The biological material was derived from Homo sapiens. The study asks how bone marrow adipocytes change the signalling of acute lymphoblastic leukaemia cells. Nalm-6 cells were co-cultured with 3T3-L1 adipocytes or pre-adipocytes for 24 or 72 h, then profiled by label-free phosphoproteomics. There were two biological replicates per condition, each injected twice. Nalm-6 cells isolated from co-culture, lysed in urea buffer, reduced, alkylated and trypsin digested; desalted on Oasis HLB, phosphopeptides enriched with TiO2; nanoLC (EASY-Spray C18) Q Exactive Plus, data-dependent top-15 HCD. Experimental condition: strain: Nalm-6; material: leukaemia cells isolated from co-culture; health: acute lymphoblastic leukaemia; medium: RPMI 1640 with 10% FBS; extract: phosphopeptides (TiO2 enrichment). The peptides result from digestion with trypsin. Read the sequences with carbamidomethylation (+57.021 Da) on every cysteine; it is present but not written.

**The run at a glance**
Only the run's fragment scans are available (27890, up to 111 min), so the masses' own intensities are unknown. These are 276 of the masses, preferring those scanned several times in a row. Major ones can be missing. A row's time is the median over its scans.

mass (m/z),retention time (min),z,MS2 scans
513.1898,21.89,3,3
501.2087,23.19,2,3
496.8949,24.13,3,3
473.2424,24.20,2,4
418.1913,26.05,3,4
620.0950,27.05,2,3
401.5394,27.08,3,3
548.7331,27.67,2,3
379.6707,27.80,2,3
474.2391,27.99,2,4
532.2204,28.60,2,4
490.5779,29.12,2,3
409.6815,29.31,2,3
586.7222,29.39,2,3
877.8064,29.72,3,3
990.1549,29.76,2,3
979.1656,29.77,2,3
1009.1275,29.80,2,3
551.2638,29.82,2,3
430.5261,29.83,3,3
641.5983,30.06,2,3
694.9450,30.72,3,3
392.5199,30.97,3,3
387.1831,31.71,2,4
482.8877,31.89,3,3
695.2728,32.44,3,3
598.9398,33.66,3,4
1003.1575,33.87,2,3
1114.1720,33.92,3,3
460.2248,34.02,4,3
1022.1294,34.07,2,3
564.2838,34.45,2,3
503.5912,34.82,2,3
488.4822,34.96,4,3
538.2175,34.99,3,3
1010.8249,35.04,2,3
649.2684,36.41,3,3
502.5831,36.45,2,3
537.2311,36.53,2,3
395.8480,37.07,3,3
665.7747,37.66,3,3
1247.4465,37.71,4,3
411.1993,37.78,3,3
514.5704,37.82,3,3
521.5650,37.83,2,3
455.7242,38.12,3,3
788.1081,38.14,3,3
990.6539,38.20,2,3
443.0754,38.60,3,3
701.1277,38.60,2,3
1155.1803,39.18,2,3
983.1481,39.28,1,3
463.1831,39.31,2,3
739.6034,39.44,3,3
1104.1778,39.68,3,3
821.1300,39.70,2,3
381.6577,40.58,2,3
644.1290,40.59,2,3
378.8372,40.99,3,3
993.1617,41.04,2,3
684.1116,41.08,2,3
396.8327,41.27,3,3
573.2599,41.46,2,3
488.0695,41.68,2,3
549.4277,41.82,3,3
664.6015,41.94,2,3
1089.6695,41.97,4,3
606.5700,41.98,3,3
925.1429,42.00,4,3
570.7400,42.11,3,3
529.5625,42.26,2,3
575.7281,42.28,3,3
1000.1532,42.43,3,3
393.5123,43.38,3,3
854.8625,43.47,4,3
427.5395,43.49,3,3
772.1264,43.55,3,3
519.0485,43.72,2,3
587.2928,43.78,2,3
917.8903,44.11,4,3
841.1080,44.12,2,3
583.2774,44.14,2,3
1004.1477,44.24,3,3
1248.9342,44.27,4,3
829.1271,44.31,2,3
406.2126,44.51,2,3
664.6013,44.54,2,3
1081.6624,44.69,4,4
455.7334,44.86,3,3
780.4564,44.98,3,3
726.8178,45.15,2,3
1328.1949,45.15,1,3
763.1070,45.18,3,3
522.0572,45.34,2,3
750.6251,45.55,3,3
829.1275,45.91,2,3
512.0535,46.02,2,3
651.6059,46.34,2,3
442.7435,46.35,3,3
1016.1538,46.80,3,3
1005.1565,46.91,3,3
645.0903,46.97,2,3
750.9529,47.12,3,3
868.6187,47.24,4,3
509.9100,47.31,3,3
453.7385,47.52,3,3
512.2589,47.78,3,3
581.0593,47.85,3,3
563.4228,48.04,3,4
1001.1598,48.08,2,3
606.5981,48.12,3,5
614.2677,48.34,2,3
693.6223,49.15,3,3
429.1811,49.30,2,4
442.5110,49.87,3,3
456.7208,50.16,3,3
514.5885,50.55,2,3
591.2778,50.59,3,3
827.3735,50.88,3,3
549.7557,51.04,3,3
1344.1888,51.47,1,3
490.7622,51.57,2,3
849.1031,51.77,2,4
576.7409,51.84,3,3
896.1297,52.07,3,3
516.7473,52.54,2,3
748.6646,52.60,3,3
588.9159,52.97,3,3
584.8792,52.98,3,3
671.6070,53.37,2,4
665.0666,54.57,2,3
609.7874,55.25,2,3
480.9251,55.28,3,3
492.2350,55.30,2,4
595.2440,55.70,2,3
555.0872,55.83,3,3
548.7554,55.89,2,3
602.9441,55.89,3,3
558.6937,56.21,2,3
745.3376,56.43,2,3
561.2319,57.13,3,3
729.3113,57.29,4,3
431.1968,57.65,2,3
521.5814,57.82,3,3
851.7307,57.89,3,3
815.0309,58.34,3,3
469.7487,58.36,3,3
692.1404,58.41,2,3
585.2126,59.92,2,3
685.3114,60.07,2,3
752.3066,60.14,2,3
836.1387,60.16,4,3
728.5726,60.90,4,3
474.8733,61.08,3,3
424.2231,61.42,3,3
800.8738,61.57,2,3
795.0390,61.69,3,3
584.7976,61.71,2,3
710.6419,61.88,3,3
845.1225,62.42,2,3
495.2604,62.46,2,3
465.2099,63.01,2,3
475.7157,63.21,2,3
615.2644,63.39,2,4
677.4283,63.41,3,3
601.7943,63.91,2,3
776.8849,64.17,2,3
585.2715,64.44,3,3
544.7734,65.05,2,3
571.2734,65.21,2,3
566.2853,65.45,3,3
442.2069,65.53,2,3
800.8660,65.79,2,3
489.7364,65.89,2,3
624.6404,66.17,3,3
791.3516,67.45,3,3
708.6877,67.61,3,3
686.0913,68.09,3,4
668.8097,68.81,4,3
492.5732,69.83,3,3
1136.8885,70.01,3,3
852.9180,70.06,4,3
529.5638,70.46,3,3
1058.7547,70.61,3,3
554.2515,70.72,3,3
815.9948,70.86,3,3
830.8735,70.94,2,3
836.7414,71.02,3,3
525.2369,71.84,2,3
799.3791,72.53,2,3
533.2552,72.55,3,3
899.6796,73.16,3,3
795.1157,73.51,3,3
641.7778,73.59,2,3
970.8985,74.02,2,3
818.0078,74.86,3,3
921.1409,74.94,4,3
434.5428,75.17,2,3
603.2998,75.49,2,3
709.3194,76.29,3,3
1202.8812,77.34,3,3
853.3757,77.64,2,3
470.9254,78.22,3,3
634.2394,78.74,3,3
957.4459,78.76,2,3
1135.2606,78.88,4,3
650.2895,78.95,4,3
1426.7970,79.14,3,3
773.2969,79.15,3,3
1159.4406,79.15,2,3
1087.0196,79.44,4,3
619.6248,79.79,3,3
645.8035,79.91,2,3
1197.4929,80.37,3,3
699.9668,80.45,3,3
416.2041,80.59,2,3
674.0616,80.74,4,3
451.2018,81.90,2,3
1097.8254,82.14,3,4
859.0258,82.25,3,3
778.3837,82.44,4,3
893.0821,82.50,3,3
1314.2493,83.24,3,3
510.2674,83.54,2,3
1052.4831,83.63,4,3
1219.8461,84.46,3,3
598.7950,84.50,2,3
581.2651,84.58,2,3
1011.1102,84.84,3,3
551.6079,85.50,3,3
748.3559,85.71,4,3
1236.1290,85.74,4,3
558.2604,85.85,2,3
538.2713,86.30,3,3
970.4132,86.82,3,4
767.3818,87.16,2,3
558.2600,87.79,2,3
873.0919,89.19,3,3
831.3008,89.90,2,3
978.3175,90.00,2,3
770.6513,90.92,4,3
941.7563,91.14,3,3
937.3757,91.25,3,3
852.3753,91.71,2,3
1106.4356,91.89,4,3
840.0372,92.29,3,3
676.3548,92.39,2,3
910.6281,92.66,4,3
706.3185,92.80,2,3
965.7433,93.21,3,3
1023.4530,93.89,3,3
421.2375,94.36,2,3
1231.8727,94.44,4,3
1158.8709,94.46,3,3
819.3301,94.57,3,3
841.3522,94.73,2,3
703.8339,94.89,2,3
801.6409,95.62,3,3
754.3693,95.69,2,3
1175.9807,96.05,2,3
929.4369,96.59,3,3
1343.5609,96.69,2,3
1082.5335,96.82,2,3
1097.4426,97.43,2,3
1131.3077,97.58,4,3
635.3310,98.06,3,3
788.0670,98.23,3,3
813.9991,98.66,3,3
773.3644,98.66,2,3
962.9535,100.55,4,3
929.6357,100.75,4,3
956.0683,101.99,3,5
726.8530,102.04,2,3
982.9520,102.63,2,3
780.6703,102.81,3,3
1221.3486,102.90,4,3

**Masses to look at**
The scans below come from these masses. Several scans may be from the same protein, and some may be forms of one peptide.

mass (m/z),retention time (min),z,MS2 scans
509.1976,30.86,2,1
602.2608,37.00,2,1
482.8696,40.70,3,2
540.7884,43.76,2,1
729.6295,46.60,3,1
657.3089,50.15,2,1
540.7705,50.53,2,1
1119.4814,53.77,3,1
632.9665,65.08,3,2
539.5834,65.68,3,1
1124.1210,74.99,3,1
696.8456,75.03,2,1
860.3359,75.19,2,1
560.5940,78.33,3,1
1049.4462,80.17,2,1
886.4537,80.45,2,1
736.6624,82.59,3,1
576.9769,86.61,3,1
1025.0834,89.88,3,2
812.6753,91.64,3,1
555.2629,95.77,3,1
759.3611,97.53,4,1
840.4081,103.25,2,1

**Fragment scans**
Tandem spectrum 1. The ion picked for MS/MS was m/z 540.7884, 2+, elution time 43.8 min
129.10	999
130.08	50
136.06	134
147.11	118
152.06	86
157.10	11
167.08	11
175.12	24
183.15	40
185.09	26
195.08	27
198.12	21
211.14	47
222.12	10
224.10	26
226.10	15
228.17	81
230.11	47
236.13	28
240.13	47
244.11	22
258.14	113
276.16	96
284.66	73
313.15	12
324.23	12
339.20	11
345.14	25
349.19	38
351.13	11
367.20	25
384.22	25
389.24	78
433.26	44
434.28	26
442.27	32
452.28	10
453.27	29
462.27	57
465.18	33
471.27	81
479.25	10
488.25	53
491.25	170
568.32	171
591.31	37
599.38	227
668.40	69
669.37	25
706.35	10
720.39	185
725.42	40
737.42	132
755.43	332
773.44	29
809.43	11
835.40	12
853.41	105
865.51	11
Peptide matches:
1. VKSS[Phospho]PLIEK	95%
2. VKS[Phospho]SPLIEK	5%
Source protein: CapZ-interacting protein (RCSD1, Q6JBY9)
Ions assigned, taking the likeliest candidate:
129.10 → y1-H2O
755.43 → y7-H3PO4
599.38 → y5
491.25 → y8++
147.11 → y1
258.14 → y2-H2O
853.41 → y7
276.16 → y2
228.17 → b2
389.24 → y3
668.40 → y6-H3PO4
211.14 → b2-NH3
465.18 → b4-NH3
442.27 → y8-H3PO4++
453.27 → int. PLIE
384.22 → b4-H3PO4
324.23 → int. PLI
835.40 → y7-H2O

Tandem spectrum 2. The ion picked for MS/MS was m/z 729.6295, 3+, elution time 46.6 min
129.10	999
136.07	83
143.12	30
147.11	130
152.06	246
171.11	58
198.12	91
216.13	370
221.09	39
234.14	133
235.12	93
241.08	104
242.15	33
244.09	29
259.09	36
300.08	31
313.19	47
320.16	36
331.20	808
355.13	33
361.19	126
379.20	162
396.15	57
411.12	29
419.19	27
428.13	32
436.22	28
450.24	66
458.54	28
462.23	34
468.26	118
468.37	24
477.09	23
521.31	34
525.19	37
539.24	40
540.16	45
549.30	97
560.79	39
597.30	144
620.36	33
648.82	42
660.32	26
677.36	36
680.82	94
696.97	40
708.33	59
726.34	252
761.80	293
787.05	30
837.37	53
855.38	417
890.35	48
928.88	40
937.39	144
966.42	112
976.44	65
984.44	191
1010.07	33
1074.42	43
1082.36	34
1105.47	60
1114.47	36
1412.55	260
Peptide matches:
1. SKYGLQDS[Phospho]DEEEEEHPSK	99%
Source protein: Nuclear pore complex protein Nup98-Nup96 (NUP98, P52948)
Ions assigned:
129.10 → y1-H2O
331.20 → y3
855.38 → y7
216.13 → b2
1412.55 → y12-H3PO4
726.34 → y6
984.44 → y8
379.20 → b3
937.39 → y16-H3PO4++
597.30 → y5
234.14 → y2
147.11 → y1
361.19 → b3-H2O
468.26 → y4
966.42 → y8-H2O
241.08 → int. EE-H2O
549.30 → b5
235.12 → int. HP
198.12 → b2-H2O
450.24 → y4-H2O
976.44 → b9-H3PO4
1105.47 → b10-H3PO4
708.33 → y6-H2O
171.11 → int. GL
396.15 → int. EEH
837.37 → y7-H2O
313.19 → y3-H2O
1074.42 → b9
696.97 → parent-H3PO4+++
221.09 → int. YG
525.19 → int. EEEH
677.36 → b6
259.09 → int. EE
462.23 → int. YGLQ
521.31 → a5
242.15 → int. LQ
143.12 → int. GL-CO
244.09 → int. QD
436.22 → b4
419.19 → b4-NH3
660.32 → b6-NH3

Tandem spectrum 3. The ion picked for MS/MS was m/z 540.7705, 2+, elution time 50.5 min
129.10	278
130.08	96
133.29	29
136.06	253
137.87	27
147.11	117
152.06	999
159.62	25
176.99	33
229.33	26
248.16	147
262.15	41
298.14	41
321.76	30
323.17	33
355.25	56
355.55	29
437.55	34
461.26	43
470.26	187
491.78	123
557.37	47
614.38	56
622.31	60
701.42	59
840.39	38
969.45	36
Peptide matches:
1. T[Phospho]PTSGPVITK	90%
2. TPT[Phospho]SGPVITK	5%
Source protein: Protein lin-54 homolog (LIN54, Q6MZP7)
Ions assigned, taking the likeliest candidate:
129.10 → y1-H2O
248.16 → y2
491.78 → parent-H3PO4++
147.11 → y1
130.08 → y1-NH3
622.31 → b7-H3PO4
701.42 → y7
614.38 → y6
557.37 → y5

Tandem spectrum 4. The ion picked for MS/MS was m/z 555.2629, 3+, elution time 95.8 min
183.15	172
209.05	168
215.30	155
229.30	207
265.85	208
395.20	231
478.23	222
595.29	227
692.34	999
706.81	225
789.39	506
Peptide matches:
1. ASEPLLS[Phospho]PPPFGESR	85%
2. AS[Phospho]EPLLSPPPFGESR	5%
Source protein: Histone-lysine N-methyltransferase 2D (KMT2D, O14686)
Ions assigned, taking the likeliest candidate:
692.34 → y6
789.39 → y7
395.20 → y7++
595.29 → y5
478.23 → y9-H3PO4++

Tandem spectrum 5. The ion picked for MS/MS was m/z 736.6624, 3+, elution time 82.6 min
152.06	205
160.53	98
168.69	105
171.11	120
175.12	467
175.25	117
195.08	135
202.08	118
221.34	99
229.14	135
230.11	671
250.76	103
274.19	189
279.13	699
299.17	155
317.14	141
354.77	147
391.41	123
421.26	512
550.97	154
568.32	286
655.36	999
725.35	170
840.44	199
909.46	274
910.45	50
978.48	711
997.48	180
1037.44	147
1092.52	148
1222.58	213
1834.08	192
Peptide matches:
1. TQSQQGLQENSS[Phospho]GQSFFVR	90%
2. TQSQQGLQENS[Phospho]SGQSFFVR	10%
Source protein: B-cell receptor CD22 (CD22, P20273)
Ions assigned, taking the likeliest candidate:
655.36 → y5
230.11 → b2
421.26 → y3
175.12 → y1
568.32 → y4
909.46 → y8-H3PO4
840.44 → y7
274.19 → y2
725.35 → b7-H2O
299.17 → int. QGL
317.14 → b3
171.11 → int. GL
202.08 → int. NS

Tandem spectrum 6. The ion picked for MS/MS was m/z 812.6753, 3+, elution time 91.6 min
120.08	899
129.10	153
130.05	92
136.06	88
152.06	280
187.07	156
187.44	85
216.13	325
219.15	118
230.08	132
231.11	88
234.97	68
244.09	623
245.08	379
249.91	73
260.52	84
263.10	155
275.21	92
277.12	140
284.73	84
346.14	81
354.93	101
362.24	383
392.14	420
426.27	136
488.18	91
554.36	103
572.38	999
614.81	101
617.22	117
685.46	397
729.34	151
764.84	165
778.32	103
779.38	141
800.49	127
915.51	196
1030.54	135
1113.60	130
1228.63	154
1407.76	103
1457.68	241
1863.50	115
Peptide matches:
1. GGEFDEFVNDDT[Phospho]DDDLPISKK	99%
Source protein: RNA polymerase-associated protein CTR9 homolog (CTR9, Q6PD62)
Ions assigned:
572.38 → y5
120.08 → imm F
244.09 → b3
392.14 → int. EFD
685.46 → y6
362.24 → y3
245.08 → int. DE
216.13 → int. SK
1457.68 → y13-H3PO4
915.51 → y8
187.07 → int. GE
263.10 → int. FD
129.10 → y1-H2O
729.34 → y13-H3PO4++
277.12 → int. EF
426.27 → int. PISK
1030.54 → y9
230.08 → int. ND
800.49 → y7
617.22 → b6-H2O
554.36 → y5-H2O
778.32 → y13++
614.81 → y11-H3PO4++
275.21 → y2
488.18 → b5-H2O

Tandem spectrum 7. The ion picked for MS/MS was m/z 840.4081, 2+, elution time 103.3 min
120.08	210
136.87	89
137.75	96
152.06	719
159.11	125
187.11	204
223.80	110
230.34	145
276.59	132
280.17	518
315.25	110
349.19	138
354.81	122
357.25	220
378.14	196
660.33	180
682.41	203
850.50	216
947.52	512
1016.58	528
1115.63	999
Peptide matches:
1. SVFTMPS[Phospho]PAPEVPLK	80%
Source protein: Nuclear pore complex protein Nup98-Nup96 (NUP98, P52948), if the peptide is right
Ions assigned:
1016.58 → y10-H3PO4
357.25 → y3
850.50 → y8
120.08 → imm F
187.11 → b2
682.41 → y6
159.11 → a2

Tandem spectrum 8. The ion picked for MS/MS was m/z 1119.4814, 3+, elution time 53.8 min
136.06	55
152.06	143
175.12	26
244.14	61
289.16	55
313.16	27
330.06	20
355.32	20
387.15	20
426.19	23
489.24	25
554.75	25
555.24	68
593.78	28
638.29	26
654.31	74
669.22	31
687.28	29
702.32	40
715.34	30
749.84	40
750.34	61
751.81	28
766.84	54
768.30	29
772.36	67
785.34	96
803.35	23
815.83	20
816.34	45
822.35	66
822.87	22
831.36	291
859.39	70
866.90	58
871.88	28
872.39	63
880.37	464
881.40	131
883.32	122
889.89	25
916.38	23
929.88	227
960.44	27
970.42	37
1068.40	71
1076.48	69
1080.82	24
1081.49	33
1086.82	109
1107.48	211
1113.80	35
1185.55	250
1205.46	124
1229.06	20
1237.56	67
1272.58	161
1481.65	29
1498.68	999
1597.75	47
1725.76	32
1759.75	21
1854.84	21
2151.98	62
Peptide matches:
1. RSS[Phospho]EEVDGQHPAQEEVPESPQTSGPEAENR	85%
2. RS[Phospho]SEEVDGQHPAQEEVPESPQTSGPEAENR	15%
Source protein: CapZ-interacting protein (RCSD1, Q6JBY9)
Ions assigned, taking the likeliest candidate:
1498.68 → y14
831.36 → b15-H3PO4++
1185.55 → y11
929.88 → b16++
1107.48 → b10-H3PO4
1272.58 → y12
1205.46 → b10
883.32 → b7
1086.82 → parent-H3PO4+++
785.34 → b7-H3PO4
654.31 → int. PAQEEV
1068.40 → b9
859.39 → y8
1076.48 → y20++
555.24 → int. PAQEE
772.36 → y7
1237.56 → y23++
2151.98 → y20
750.34 → y14++ isotope
244.14 → b2
289.16 → y2
766.84 → b14-H3PO4++
1597.75 → y15
702.32 → b13-H3PO4++
749.84 → y14++
970.42 → b9-H3PO4
1113.80 → parent-NH3+++
669.22 → b5
715.34 → y6
687.28 → b12++
1481.65 → y14-NH3
768.30 → b6
960.44 → y9
313.16 → b3-H3PO4
175.12 → y1
638.29 → b12-H3PO4++
489.24 → y4
387.15 → int. QEE
1229.06 → y23-NH3++
815.83 → b14++

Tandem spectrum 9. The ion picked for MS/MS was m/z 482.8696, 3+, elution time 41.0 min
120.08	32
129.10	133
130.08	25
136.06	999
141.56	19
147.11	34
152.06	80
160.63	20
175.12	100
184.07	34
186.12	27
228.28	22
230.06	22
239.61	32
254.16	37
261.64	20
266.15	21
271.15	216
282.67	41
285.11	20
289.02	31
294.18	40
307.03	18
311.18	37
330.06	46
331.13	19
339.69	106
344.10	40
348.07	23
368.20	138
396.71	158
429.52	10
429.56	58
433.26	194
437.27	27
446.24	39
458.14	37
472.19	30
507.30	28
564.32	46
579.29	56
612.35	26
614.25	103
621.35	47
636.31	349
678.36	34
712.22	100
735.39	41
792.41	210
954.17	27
Peptide matches:
1. RNS[Phospho]CNVGGGGGGFK	99%
Source protein: 7SK snRNA methylphosphate capping enzyme (MEPCE, Q7L2J0)
Ions assigned:
636.31 → y8
271.15 → b2
368.20 → y9++
129.10 → y1-H2O
614.25 → b5-H3PO4
712.22 → b5
579.29 → y7
735.39 → y9
294.18 → y2
147.11 → y1
120.08 → imm F
130.08 → y1-NH3
261.64 → y6++

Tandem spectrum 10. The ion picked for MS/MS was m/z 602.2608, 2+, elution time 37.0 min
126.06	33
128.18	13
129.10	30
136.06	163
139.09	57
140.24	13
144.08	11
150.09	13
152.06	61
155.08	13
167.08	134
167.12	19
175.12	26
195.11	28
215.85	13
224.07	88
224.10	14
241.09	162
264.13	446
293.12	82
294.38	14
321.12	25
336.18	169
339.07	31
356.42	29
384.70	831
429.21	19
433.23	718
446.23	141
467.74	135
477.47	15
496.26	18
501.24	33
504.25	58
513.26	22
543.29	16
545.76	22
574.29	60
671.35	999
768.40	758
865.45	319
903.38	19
Peptide matches:
1. NGS[Phospho]PPPGAPSSR	99%
Source protein: TSC22 domain family protein 4 (TSC22D4, Q9Y3Q8)
Ions assigned:
671.35 → y7
384.70 → y8++
768.40 → y8
433.23 → y9++
865.45 → y9
336.18 → y7++
241.09 → b3-H3PO4
446.23 → y4
467.74 → y10-H3PO4++
574.29 → y6
339.07 → b3
195.11 → int. PP
175.12 → y1
167.12 → int. PP-CO
429.21 → y4-NH3
155.08 → int. PG

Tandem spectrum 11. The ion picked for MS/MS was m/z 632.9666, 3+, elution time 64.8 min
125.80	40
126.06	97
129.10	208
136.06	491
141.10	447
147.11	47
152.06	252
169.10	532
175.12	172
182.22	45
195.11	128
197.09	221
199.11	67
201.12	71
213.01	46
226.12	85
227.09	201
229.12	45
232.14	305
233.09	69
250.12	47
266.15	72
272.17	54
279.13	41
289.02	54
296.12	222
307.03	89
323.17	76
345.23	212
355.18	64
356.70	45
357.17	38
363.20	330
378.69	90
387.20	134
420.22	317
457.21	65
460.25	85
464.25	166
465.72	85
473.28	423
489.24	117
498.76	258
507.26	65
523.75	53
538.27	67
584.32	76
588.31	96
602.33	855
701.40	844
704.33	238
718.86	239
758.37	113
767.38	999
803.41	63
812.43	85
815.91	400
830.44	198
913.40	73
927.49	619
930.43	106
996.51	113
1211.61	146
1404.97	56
Peptide matches:
1. PAPPPQSQS[Phospho]PEVEQLGR	99%
Source protein: Nuclear pore complex protein Nup98-Nup96 (NUP98, P52948)
Ions assigned:
767.38 → y14-H3PO4++
602.33 → y5
701.40 → y6
927.49 → y8
169.10 → b2
141.10 → a2
473.28 → y4
815.91 → y15-H3PO4++
363.20 → b4
420.22 → int. PPPQ
232.14 → y2
498.76 → y9-H3PO4++
718.86 → y13-H3PO4++
345.23 → y3
830.44 → y7
175.12 → y1
464.25 → y8++
1211.61 → y11-H3PO4
195.11 → int. PP
996.51 → y9-H3PO4
588.31 → b6
460.25 → b5
226.12 → int. PQ
812.43 → y7-H2O
584.32 → y5-H2O
323.17 → int. PPQ
266.15 → b3
201.12 → int. EV-CO
507.26 → int. PPPQS
803.41 → b8
229.12 → int. EV

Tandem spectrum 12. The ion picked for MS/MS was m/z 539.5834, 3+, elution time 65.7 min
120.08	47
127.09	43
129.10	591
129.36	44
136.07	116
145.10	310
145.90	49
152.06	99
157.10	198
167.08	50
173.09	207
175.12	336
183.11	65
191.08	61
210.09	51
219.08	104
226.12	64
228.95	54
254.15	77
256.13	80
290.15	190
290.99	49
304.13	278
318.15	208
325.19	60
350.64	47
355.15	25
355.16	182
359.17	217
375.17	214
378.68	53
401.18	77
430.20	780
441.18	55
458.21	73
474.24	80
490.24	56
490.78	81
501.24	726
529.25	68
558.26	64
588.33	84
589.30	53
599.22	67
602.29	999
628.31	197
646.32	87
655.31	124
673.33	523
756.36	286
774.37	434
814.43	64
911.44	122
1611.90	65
Peptide matches:
1. GVM[Oxidation]AVTAVTATAAS[Phospho]DR	99%
Source protein: Hepatoma-derived growth factor-related protein 2 (HDGFL2, Q7Z4V5)
Ions assigned:
602.29 → y6-H3PO4
430.20 → y4-H3PO4
501.24 → y5-H3PO4
129.10 → a2
673.33 → y7-H3PO4
774.37 → y8-H3PO4
175.12 → y1
145.10 → int. TA-CO
304.13 → b3
359.17 → y3-H3PO4
375.17 → b4
318.15 → int. VM[Oxidation]A
173.09 → int. TA
157.10 → b2
628.31 → b7-H2O
290.15 → y2
219.08 → int. M[Oxidation]A
646.32 → b7
474.24 → b5
599.22 → y5
191.08 → int. M[Oxidation]A-CO
350.64 → y6++

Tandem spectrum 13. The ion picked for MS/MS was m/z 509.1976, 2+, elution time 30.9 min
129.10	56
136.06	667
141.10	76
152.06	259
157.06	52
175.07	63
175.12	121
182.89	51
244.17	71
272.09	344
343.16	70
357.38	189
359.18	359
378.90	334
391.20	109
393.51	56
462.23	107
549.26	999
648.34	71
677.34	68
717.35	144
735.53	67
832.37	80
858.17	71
Peptide matches:
1. SDS[Phospho]VSASER	95%
Source protein: 17S U2 SnRNP complex component HTATSF1 (HTATSF1, O43719)
Ions assigned:
549.26 → y5
359.18 → y7-H3PO4++
272.09 → b3-H3PO4
717.35 → y7-H3PO4
175.12 → y1
391.20 → y3
462.23 → y4
832.37 → y8-H3PO4
648.34 → y6
175.07 → a2

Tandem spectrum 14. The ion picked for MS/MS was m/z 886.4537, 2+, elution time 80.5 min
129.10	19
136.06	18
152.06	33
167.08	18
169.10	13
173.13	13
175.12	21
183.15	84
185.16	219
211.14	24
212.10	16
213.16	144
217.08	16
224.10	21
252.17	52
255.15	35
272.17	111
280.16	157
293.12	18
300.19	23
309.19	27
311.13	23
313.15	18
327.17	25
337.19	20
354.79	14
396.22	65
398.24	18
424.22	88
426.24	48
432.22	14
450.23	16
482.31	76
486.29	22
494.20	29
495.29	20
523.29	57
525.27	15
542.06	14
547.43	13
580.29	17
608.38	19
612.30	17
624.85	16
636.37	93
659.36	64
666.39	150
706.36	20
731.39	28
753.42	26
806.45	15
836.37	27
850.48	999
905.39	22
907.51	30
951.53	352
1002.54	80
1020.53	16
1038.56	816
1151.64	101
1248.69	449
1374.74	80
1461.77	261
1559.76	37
Peptide matches:
1. IVSGS[Phospho]PISTPSPSPLPR	99%
Source protein: YEATS domain-containing protein 2 (YEATS2, Q9ULM3)
Ions assigned:
850.48 → y8
1038.56 → y10
1248.69 → y12
951.53 → y9
1461.77 → y15-H3PO4
185.16 → a2
666.39 → y6
213.16 → b2
272.17 → y2
1151.64 → y11
636.37 → b7-H3PO4
183.15 → int. PI-CO
1374.74 → y14-H3PO4
482.31 → y4
659.36 → y13-H3PO4++
523.29 → b6-H3PO4
426.24 → b5-H3PO4
1559.76 → y15
255.15 → y2-NH3
731.39 → y15-H3PO4++
753.42 → y7
211.14 → int. PI
300.19 → b3
175.12 → y1
624.85 → y12++

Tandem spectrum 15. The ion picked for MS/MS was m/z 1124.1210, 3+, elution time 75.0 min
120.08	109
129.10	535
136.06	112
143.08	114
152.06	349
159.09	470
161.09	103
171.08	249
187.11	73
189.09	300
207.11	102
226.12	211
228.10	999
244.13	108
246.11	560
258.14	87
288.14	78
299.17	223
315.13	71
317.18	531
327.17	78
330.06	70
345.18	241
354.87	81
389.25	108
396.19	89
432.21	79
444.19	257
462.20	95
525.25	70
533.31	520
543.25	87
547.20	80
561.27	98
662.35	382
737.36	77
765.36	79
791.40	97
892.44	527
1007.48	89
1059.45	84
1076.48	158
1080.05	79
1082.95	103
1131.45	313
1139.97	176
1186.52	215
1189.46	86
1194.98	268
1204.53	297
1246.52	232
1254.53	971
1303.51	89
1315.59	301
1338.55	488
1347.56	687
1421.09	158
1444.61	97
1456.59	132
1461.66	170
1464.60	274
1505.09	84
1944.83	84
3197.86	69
Peptide matches:
1. STGVSFWTQDSDENEQEQQS[Phospho]DTEEGSNKK	98%
Source protein: Protein phosphatase 1 regulatory subunit 12A (PPP1R12A, O14974)
Ions assigned:
228.10 → b3-H2O
1254.53 → y22-H3PO4++
1347.56 → y23-H3PO4++
246.11 → b3
129.10 → y1-H2O
317.18 → a4
892.44 → y8
533.31 → y5
159.09 → imm W
662.35 → y6
1131.45 → y19++
189.09 → b2
1204.53 → y11-H3PO4
1464.60 → y25-H3PO4++
171.08 → b2-H2O
345.18 → b4
226.12 → int. GVS-H2O
1139.97 → y20-H3PO4++
1461.66 → y13-H3PO4
1076.48 → y10-H3PO4
1421.09 → y24-H3PO4++
120.08 → imm F
389.25 → y3
244.13 → int. GVS
161.09 → a2
561.27 → b6-H2O
791.40 → y7
1303.51 → y22++
1007.48 → y9
258.14 → int. TGV
1505.09 → y25-NH3++
432.21 → b5
765.36 → b7
327.17 → b4-H2O
288.14 → int. WT
737.36 → a7
187.11 → int. VS

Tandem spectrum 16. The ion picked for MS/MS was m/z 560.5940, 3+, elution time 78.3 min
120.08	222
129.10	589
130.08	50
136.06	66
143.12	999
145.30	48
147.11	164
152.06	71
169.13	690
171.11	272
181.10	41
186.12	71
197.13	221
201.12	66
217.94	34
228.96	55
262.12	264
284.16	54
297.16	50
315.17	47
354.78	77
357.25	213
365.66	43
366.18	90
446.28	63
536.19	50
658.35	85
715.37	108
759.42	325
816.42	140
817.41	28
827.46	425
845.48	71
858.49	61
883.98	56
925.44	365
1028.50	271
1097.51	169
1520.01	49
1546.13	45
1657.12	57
Peptide matches:
1. GLEGKS[Phospho]PDTGPDWLK	99%
Source protein: Histone-lysine N-methyltransferase 2D (KMT2D, O14686)
Ions assigned:
143.12 → a2
129.10 → y1-H2O
171.11 → b2
1028.50 → y9
147.11 → y1
816.42 → y7
715.37 → y6
658.35 → y5
446.28 → y3
297.16 → int. EGK-H2O
315.17 → int. EGK

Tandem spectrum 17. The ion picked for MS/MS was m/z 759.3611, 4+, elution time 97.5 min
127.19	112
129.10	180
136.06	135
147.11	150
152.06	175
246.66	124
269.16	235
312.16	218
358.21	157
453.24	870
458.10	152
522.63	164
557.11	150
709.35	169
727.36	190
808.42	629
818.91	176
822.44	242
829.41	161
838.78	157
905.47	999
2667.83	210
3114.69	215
Peptide matches:
1. [Acetyl]-STVHEILCKLS[Phospho]LEGDHSTPPSAYGSVK	25%
2. [Acetyl]-STVHEILCKLSLEGDHST[Phospho]PPSAYGSVK	20%
3. [Acetyl]-STVHEILCKLSLEGDHS[Phospho]TPPSAYGSVK	10%
Source protein: Annexin A2 (ANXA2, P07355) (or a close relative), if the peptide is right
Ions assigned, taking the likeliest candidate:
905.47 → y9
453.24 → y9++
808.42 → y8
822.44 → b7
312.16 → b3-H2O
129.10 → y1-H2O
709.35 → b6
147.11 → y1

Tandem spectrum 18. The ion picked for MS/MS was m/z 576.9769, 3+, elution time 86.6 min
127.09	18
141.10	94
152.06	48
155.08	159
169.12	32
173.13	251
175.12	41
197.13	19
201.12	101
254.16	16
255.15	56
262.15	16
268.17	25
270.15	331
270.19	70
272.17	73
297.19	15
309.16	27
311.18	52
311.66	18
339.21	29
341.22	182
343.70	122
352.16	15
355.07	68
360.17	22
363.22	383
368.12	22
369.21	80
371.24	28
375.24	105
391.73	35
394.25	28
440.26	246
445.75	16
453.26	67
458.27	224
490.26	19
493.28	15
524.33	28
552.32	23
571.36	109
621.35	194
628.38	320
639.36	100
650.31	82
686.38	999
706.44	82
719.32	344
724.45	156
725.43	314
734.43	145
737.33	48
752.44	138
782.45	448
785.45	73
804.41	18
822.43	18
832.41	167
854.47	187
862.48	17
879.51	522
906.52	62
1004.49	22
Peptide matches:
1. RLS[Phospho]NVSLPGPGLSVPR	90%
Ions assigned:
879.51 → y9
782.45 → y8
363.22 → y7++
719.32 → b6-H2O
628.38 → y6
725.43 → y7
173.13 → int. SL-CO
440.26 → y9++
458.27 → y4
832.41 → b7-H2O
155.08 → int. PG
752.44 → b7-H3PO4
571.36 → y5
201.12 → int. SL
639.36 → b6-H3PO4
650.31 → b5
272.17 → y2
270.19 → b2
453.26 → b4-H3PO4
906.52 → b9-H3PO4
255.15 → y2-NH3
737.33 → b6
175.12 → y1
391.73 → y8++
339.21 → b3-H3PO4
371.24 → y3
309.16 → int. PGPG
268.17 → int. LPG
552.32 → b5-H3PO4
1004.49 → b9
360.17 → b6-H2O++
197.13 → int. VP
127.09 → b2-NH3++
862.48 → y9-NH3

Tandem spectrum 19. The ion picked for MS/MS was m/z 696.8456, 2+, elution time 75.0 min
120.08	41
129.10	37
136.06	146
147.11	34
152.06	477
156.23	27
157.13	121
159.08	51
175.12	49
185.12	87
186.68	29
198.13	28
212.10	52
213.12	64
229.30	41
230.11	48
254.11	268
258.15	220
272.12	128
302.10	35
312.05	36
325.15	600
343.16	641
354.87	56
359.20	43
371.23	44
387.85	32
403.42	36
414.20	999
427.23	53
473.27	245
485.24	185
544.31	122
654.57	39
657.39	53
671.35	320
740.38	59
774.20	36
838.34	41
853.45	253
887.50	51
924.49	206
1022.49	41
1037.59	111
Peptide matches:
1. SAVLALS[Phospho]PSQSPR	99%
Source protein: Histone-lysine N-methyltransferase 2D (KMT2D, O14686)
Ions assigned:
671.35 → y6
853.45 → y8-H3PO4
258.15 → b3
924.49 → y9-H3PO4
1037.59 → y10-H3PO4
740.38 → y7-H3PO4
427.23 → y8-H3PO4++
159.08 → b2
175.12 → y1
371.23 → b4
359.20 → y3
1022.49 → y9
838.34 → y7

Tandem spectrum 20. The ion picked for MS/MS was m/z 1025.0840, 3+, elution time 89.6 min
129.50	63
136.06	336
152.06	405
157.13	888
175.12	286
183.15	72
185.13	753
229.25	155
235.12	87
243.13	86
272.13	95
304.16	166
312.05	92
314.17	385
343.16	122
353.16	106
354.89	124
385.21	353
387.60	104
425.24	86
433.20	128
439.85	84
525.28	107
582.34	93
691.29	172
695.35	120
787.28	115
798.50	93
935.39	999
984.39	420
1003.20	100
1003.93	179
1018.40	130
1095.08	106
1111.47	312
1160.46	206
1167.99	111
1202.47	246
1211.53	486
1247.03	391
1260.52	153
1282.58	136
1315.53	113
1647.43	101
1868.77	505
Peptide matches:
1. ALEAASLSQHPPSLCIS[Phospho]DS[Phospho]EEEEEER	85%
Source protein: Ribosomal RNA-processing protein 8 (RRP8, O43159)
Ions assigned:
157.13 → a2
185.13 → b2
984.39 → y16-H3PO4++
314.17 → b3
385.21 → b4
175.12 → y1
1160.46 → y19-H3PO4++
691.29 → y5
304.16 → y2
1260.52 → y21-H3PO4++
1018.40 → y8-H3PO4
433.20 → y3
787.28 → y12-H3PO4++
353.16 → int. SQH
272.13 → int. EAA
235.12 → int. HP
243.13 → int. LE

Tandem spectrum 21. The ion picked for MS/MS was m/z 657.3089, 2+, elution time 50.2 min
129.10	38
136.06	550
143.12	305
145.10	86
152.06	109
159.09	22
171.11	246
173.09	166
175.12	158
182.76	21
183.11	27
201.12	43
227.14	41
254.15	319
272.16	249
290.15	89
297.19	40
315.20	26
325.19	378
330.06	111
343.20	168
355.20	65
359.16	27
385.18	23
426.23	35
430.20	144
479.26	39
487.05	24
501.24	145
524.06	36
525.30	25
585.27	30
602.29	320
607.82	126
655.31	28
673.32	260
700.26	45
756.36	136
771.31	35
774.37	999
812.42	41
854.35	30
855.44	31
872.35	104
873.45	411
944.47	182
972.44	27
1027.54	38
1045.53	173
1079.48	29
Against scan 12, this peptide measures about 303.13 Da lighter. The peaks in common include that scan's y1 and y2. Moved by the same mass: scan 12's b5 to 171.11 (b2 here), b7 to 343.20 (b4 here).
Peptide matches:
1. AVTAVTATAAS[Phospho]DR	99%
Source protein: Hepatoma-derived growth factor-related protein 2 (HDGFL2, Q7Z4V5)
Ions assigned:
774.37 → y8-H3PO4
873.45 → y9-H3PO4
325.19 → b4-H2O
602.29 → y6-H3PO4
254.15 → b3-H2O
143.12 → a2
673.32 → y7-H3PO4
272.16 → b3
171.11 → b2
944.47 → y10-H3PO4
1045.53 → y11-H3PO4
343.20 → b4
173.09 → int. TA
175.12 → y1
501.24 → y5-H3PO4
430.20 → y4-H3PO4
872.35 → y8
290.15 → y2
145.10 → int. TA-CO
700.26 → y6
201.12 → int. VT
771.31 → y7
854.35 → y8-H2O
359.16 → y3-H3PO4
183.11 → int. VT-H2O
315.20 → a4
525.30 → b6-H2O

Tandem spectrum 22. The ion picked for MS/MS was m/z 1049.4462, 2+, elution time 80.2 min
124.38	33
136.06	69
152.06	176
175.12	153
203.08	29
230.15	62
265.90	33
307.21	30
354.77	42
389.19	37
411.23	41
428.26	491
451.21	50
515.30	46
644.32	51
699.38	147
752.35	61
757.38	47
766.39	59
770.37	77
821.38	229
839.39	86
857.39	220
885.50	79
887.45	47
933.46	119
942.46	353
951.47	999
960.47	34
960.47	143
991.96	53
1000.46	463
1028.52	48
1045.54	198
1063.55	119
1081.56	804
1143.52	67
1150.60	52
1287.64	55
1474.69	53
Peptide matches:
1. AMVS[Phospho]PFHS[Phospho]PPSTPSSPGVR	99%
Source protein: CapZ-interacting protein (RCSD1, Q6JBY9)
Ions assigned:
1081.56 → y11
428.26 → y4
1000.46 → parent-H3PO4++
175.12 → y1
699.38 → y7
1063.55 → y11-H2O
752.35 → b7-H3PO4
766.39 → y15-H3PO4++
1287.64 → y13-H3PO4
644.32 → y13-H3PO4++
887.45 → y9
515.30 → y5
411.23 → y4-NH3
203.08 → b2

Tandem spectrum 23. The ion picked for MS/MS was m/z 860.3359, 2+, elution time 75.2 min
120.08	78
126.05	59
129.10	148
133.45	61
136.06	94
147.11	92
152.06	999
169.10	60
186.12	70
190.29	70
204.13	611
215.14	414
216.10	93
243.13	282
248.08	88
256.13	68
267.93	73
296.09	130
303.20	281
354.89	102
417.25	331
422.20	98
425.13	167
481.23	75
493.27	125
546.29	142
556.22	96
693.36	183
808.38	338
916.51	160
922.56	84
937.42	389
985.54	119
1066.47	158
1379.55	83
Peptide matches:
1. IES[Phospho]DEEEDFENVGK	99%
Source protein: Remodeling and spacing factor 1 (RSF1, Q96T23)
Ions assigned:
204.13 → y2
215.14 → a2
937.42 → y8
808.38 → y7
417.25 → y4
243.13 → b2
303.20 → y3
693.36 → y6
1066.47 → y9
129.10 → y1-H2O
546.29 → y5
556.22 → b5-H3PO4
147.11 → y1
1379.55 → y12-H3PO4
120.08 → imm F
186.12 → y2-H2O

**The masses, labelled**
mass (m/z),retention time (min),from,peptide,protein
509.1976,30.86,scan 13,SDS[Phospho]VSASER,HTATSF1
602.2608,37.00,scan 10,NGS[Phospho]PPPGAPSSR,TSC22D4
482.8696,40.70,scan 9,RNS[Phospho]CNVGGGGGGFK,MEPCE
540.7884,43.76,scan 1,VKSS[Phospho]PLIEK (site uncertain),RCSD1
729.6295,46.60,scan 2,SKYGLQDS[Phospho]DEEEEEHPSK,NUP98
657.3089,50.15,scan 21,AVTAVTATAAS[Phospho]DR,HDGFL2
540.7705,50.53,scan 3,T[Phospho]PTSGPVITK (site uncertain),LIN54
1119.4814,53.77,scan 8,RSS[Phospho]EEVDGQHPAQEEVPESPQTSGPEAENR (site uncertain),RCSD1
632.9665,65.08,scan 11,PAPPPQSQS[Phospho]PEVEQLGR,NUP98
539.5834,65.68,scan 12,GVM[Oxidation]AVTAVTATAAS[Phospho]DR,HDGFL2
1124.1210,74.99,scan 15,STGVSFWTQDSDENEQEQQS[Phospho]DTEEGSNKK,PPP1R12A
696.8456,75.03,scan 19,SAVLALS[Phospho]PSQSPR,KMT2D
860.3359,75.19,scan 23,IES[Phospho]DEEEDFENVGK,RSF1
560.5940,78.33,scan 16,GLEGKS[Phospho]PDTGPDWLK,KMT2D
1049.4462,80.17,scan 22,AMVS[Phospho]PFHS[Phospho]PPSTPSSPGVR,RCSD1
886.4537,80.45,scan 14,IVSGS[Phospho]PISTPSPSPLPR,YEATS2
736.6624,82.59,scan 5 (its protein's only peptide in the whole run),TQSQQGLQENSS[Phospho]GQSFFVR (site uncertain),CD22 (rests on one peptide)
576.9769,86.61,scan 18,RLS[Phospho]NVSLPGPGLSVPR,-
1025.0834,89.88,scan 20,ALEAASLSQHPPSLCIS[Phospho]DS[Phospho]EEEEEER,RRP8
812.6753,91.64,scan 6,GGEFDEFVNDDT[Phospho]DDDLPISKK,CTR9
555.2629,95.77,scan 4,ASEPLLS[Phospho]PPPFGESR (site uncertain),KMT2D
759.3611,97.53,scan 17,[Acetyl]-STVHEILCKLS[Phospho]LEGDHSTPPSAYGSVK (only a guess),"ANXA2 (or a close relative), if the peptide is right"
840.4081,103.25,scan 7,SVFTMPS[Phospho]PAPEVPLK (uncertain),"NUP98, if the peptide is right"

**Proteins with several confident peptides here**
- Scans 1, 8 and 22: 3 peptides of CapZ-interacting protein (RCSD1, Q6JBY9). These scans cover residues 80-88, 113-131 and 266-295 of its 416 residues.
- Scans 2 and 11: 2 peptides of Nuclear pore complex protein Nup98-Nup96 (NUP98, P52948). These scans cover residues 881-898 and 926-942 of its 1817 residues. Scan 7 may belong here too.
- Scans 4, 16 and 19: 3 peptides of Histone-lysine N-methyltransferase 2D (KMT2D, O14686). These scans cover residues 2268-2282, 3614-3626 and 4844-4858 of its 5537 residues.
- Scans 12 and 21: 2 peptides of Hepatoma-derived growth factor-related protein 2 (HDGFL2, Q7Z4V5). These scans cover residues 124-139 of its 671 residues.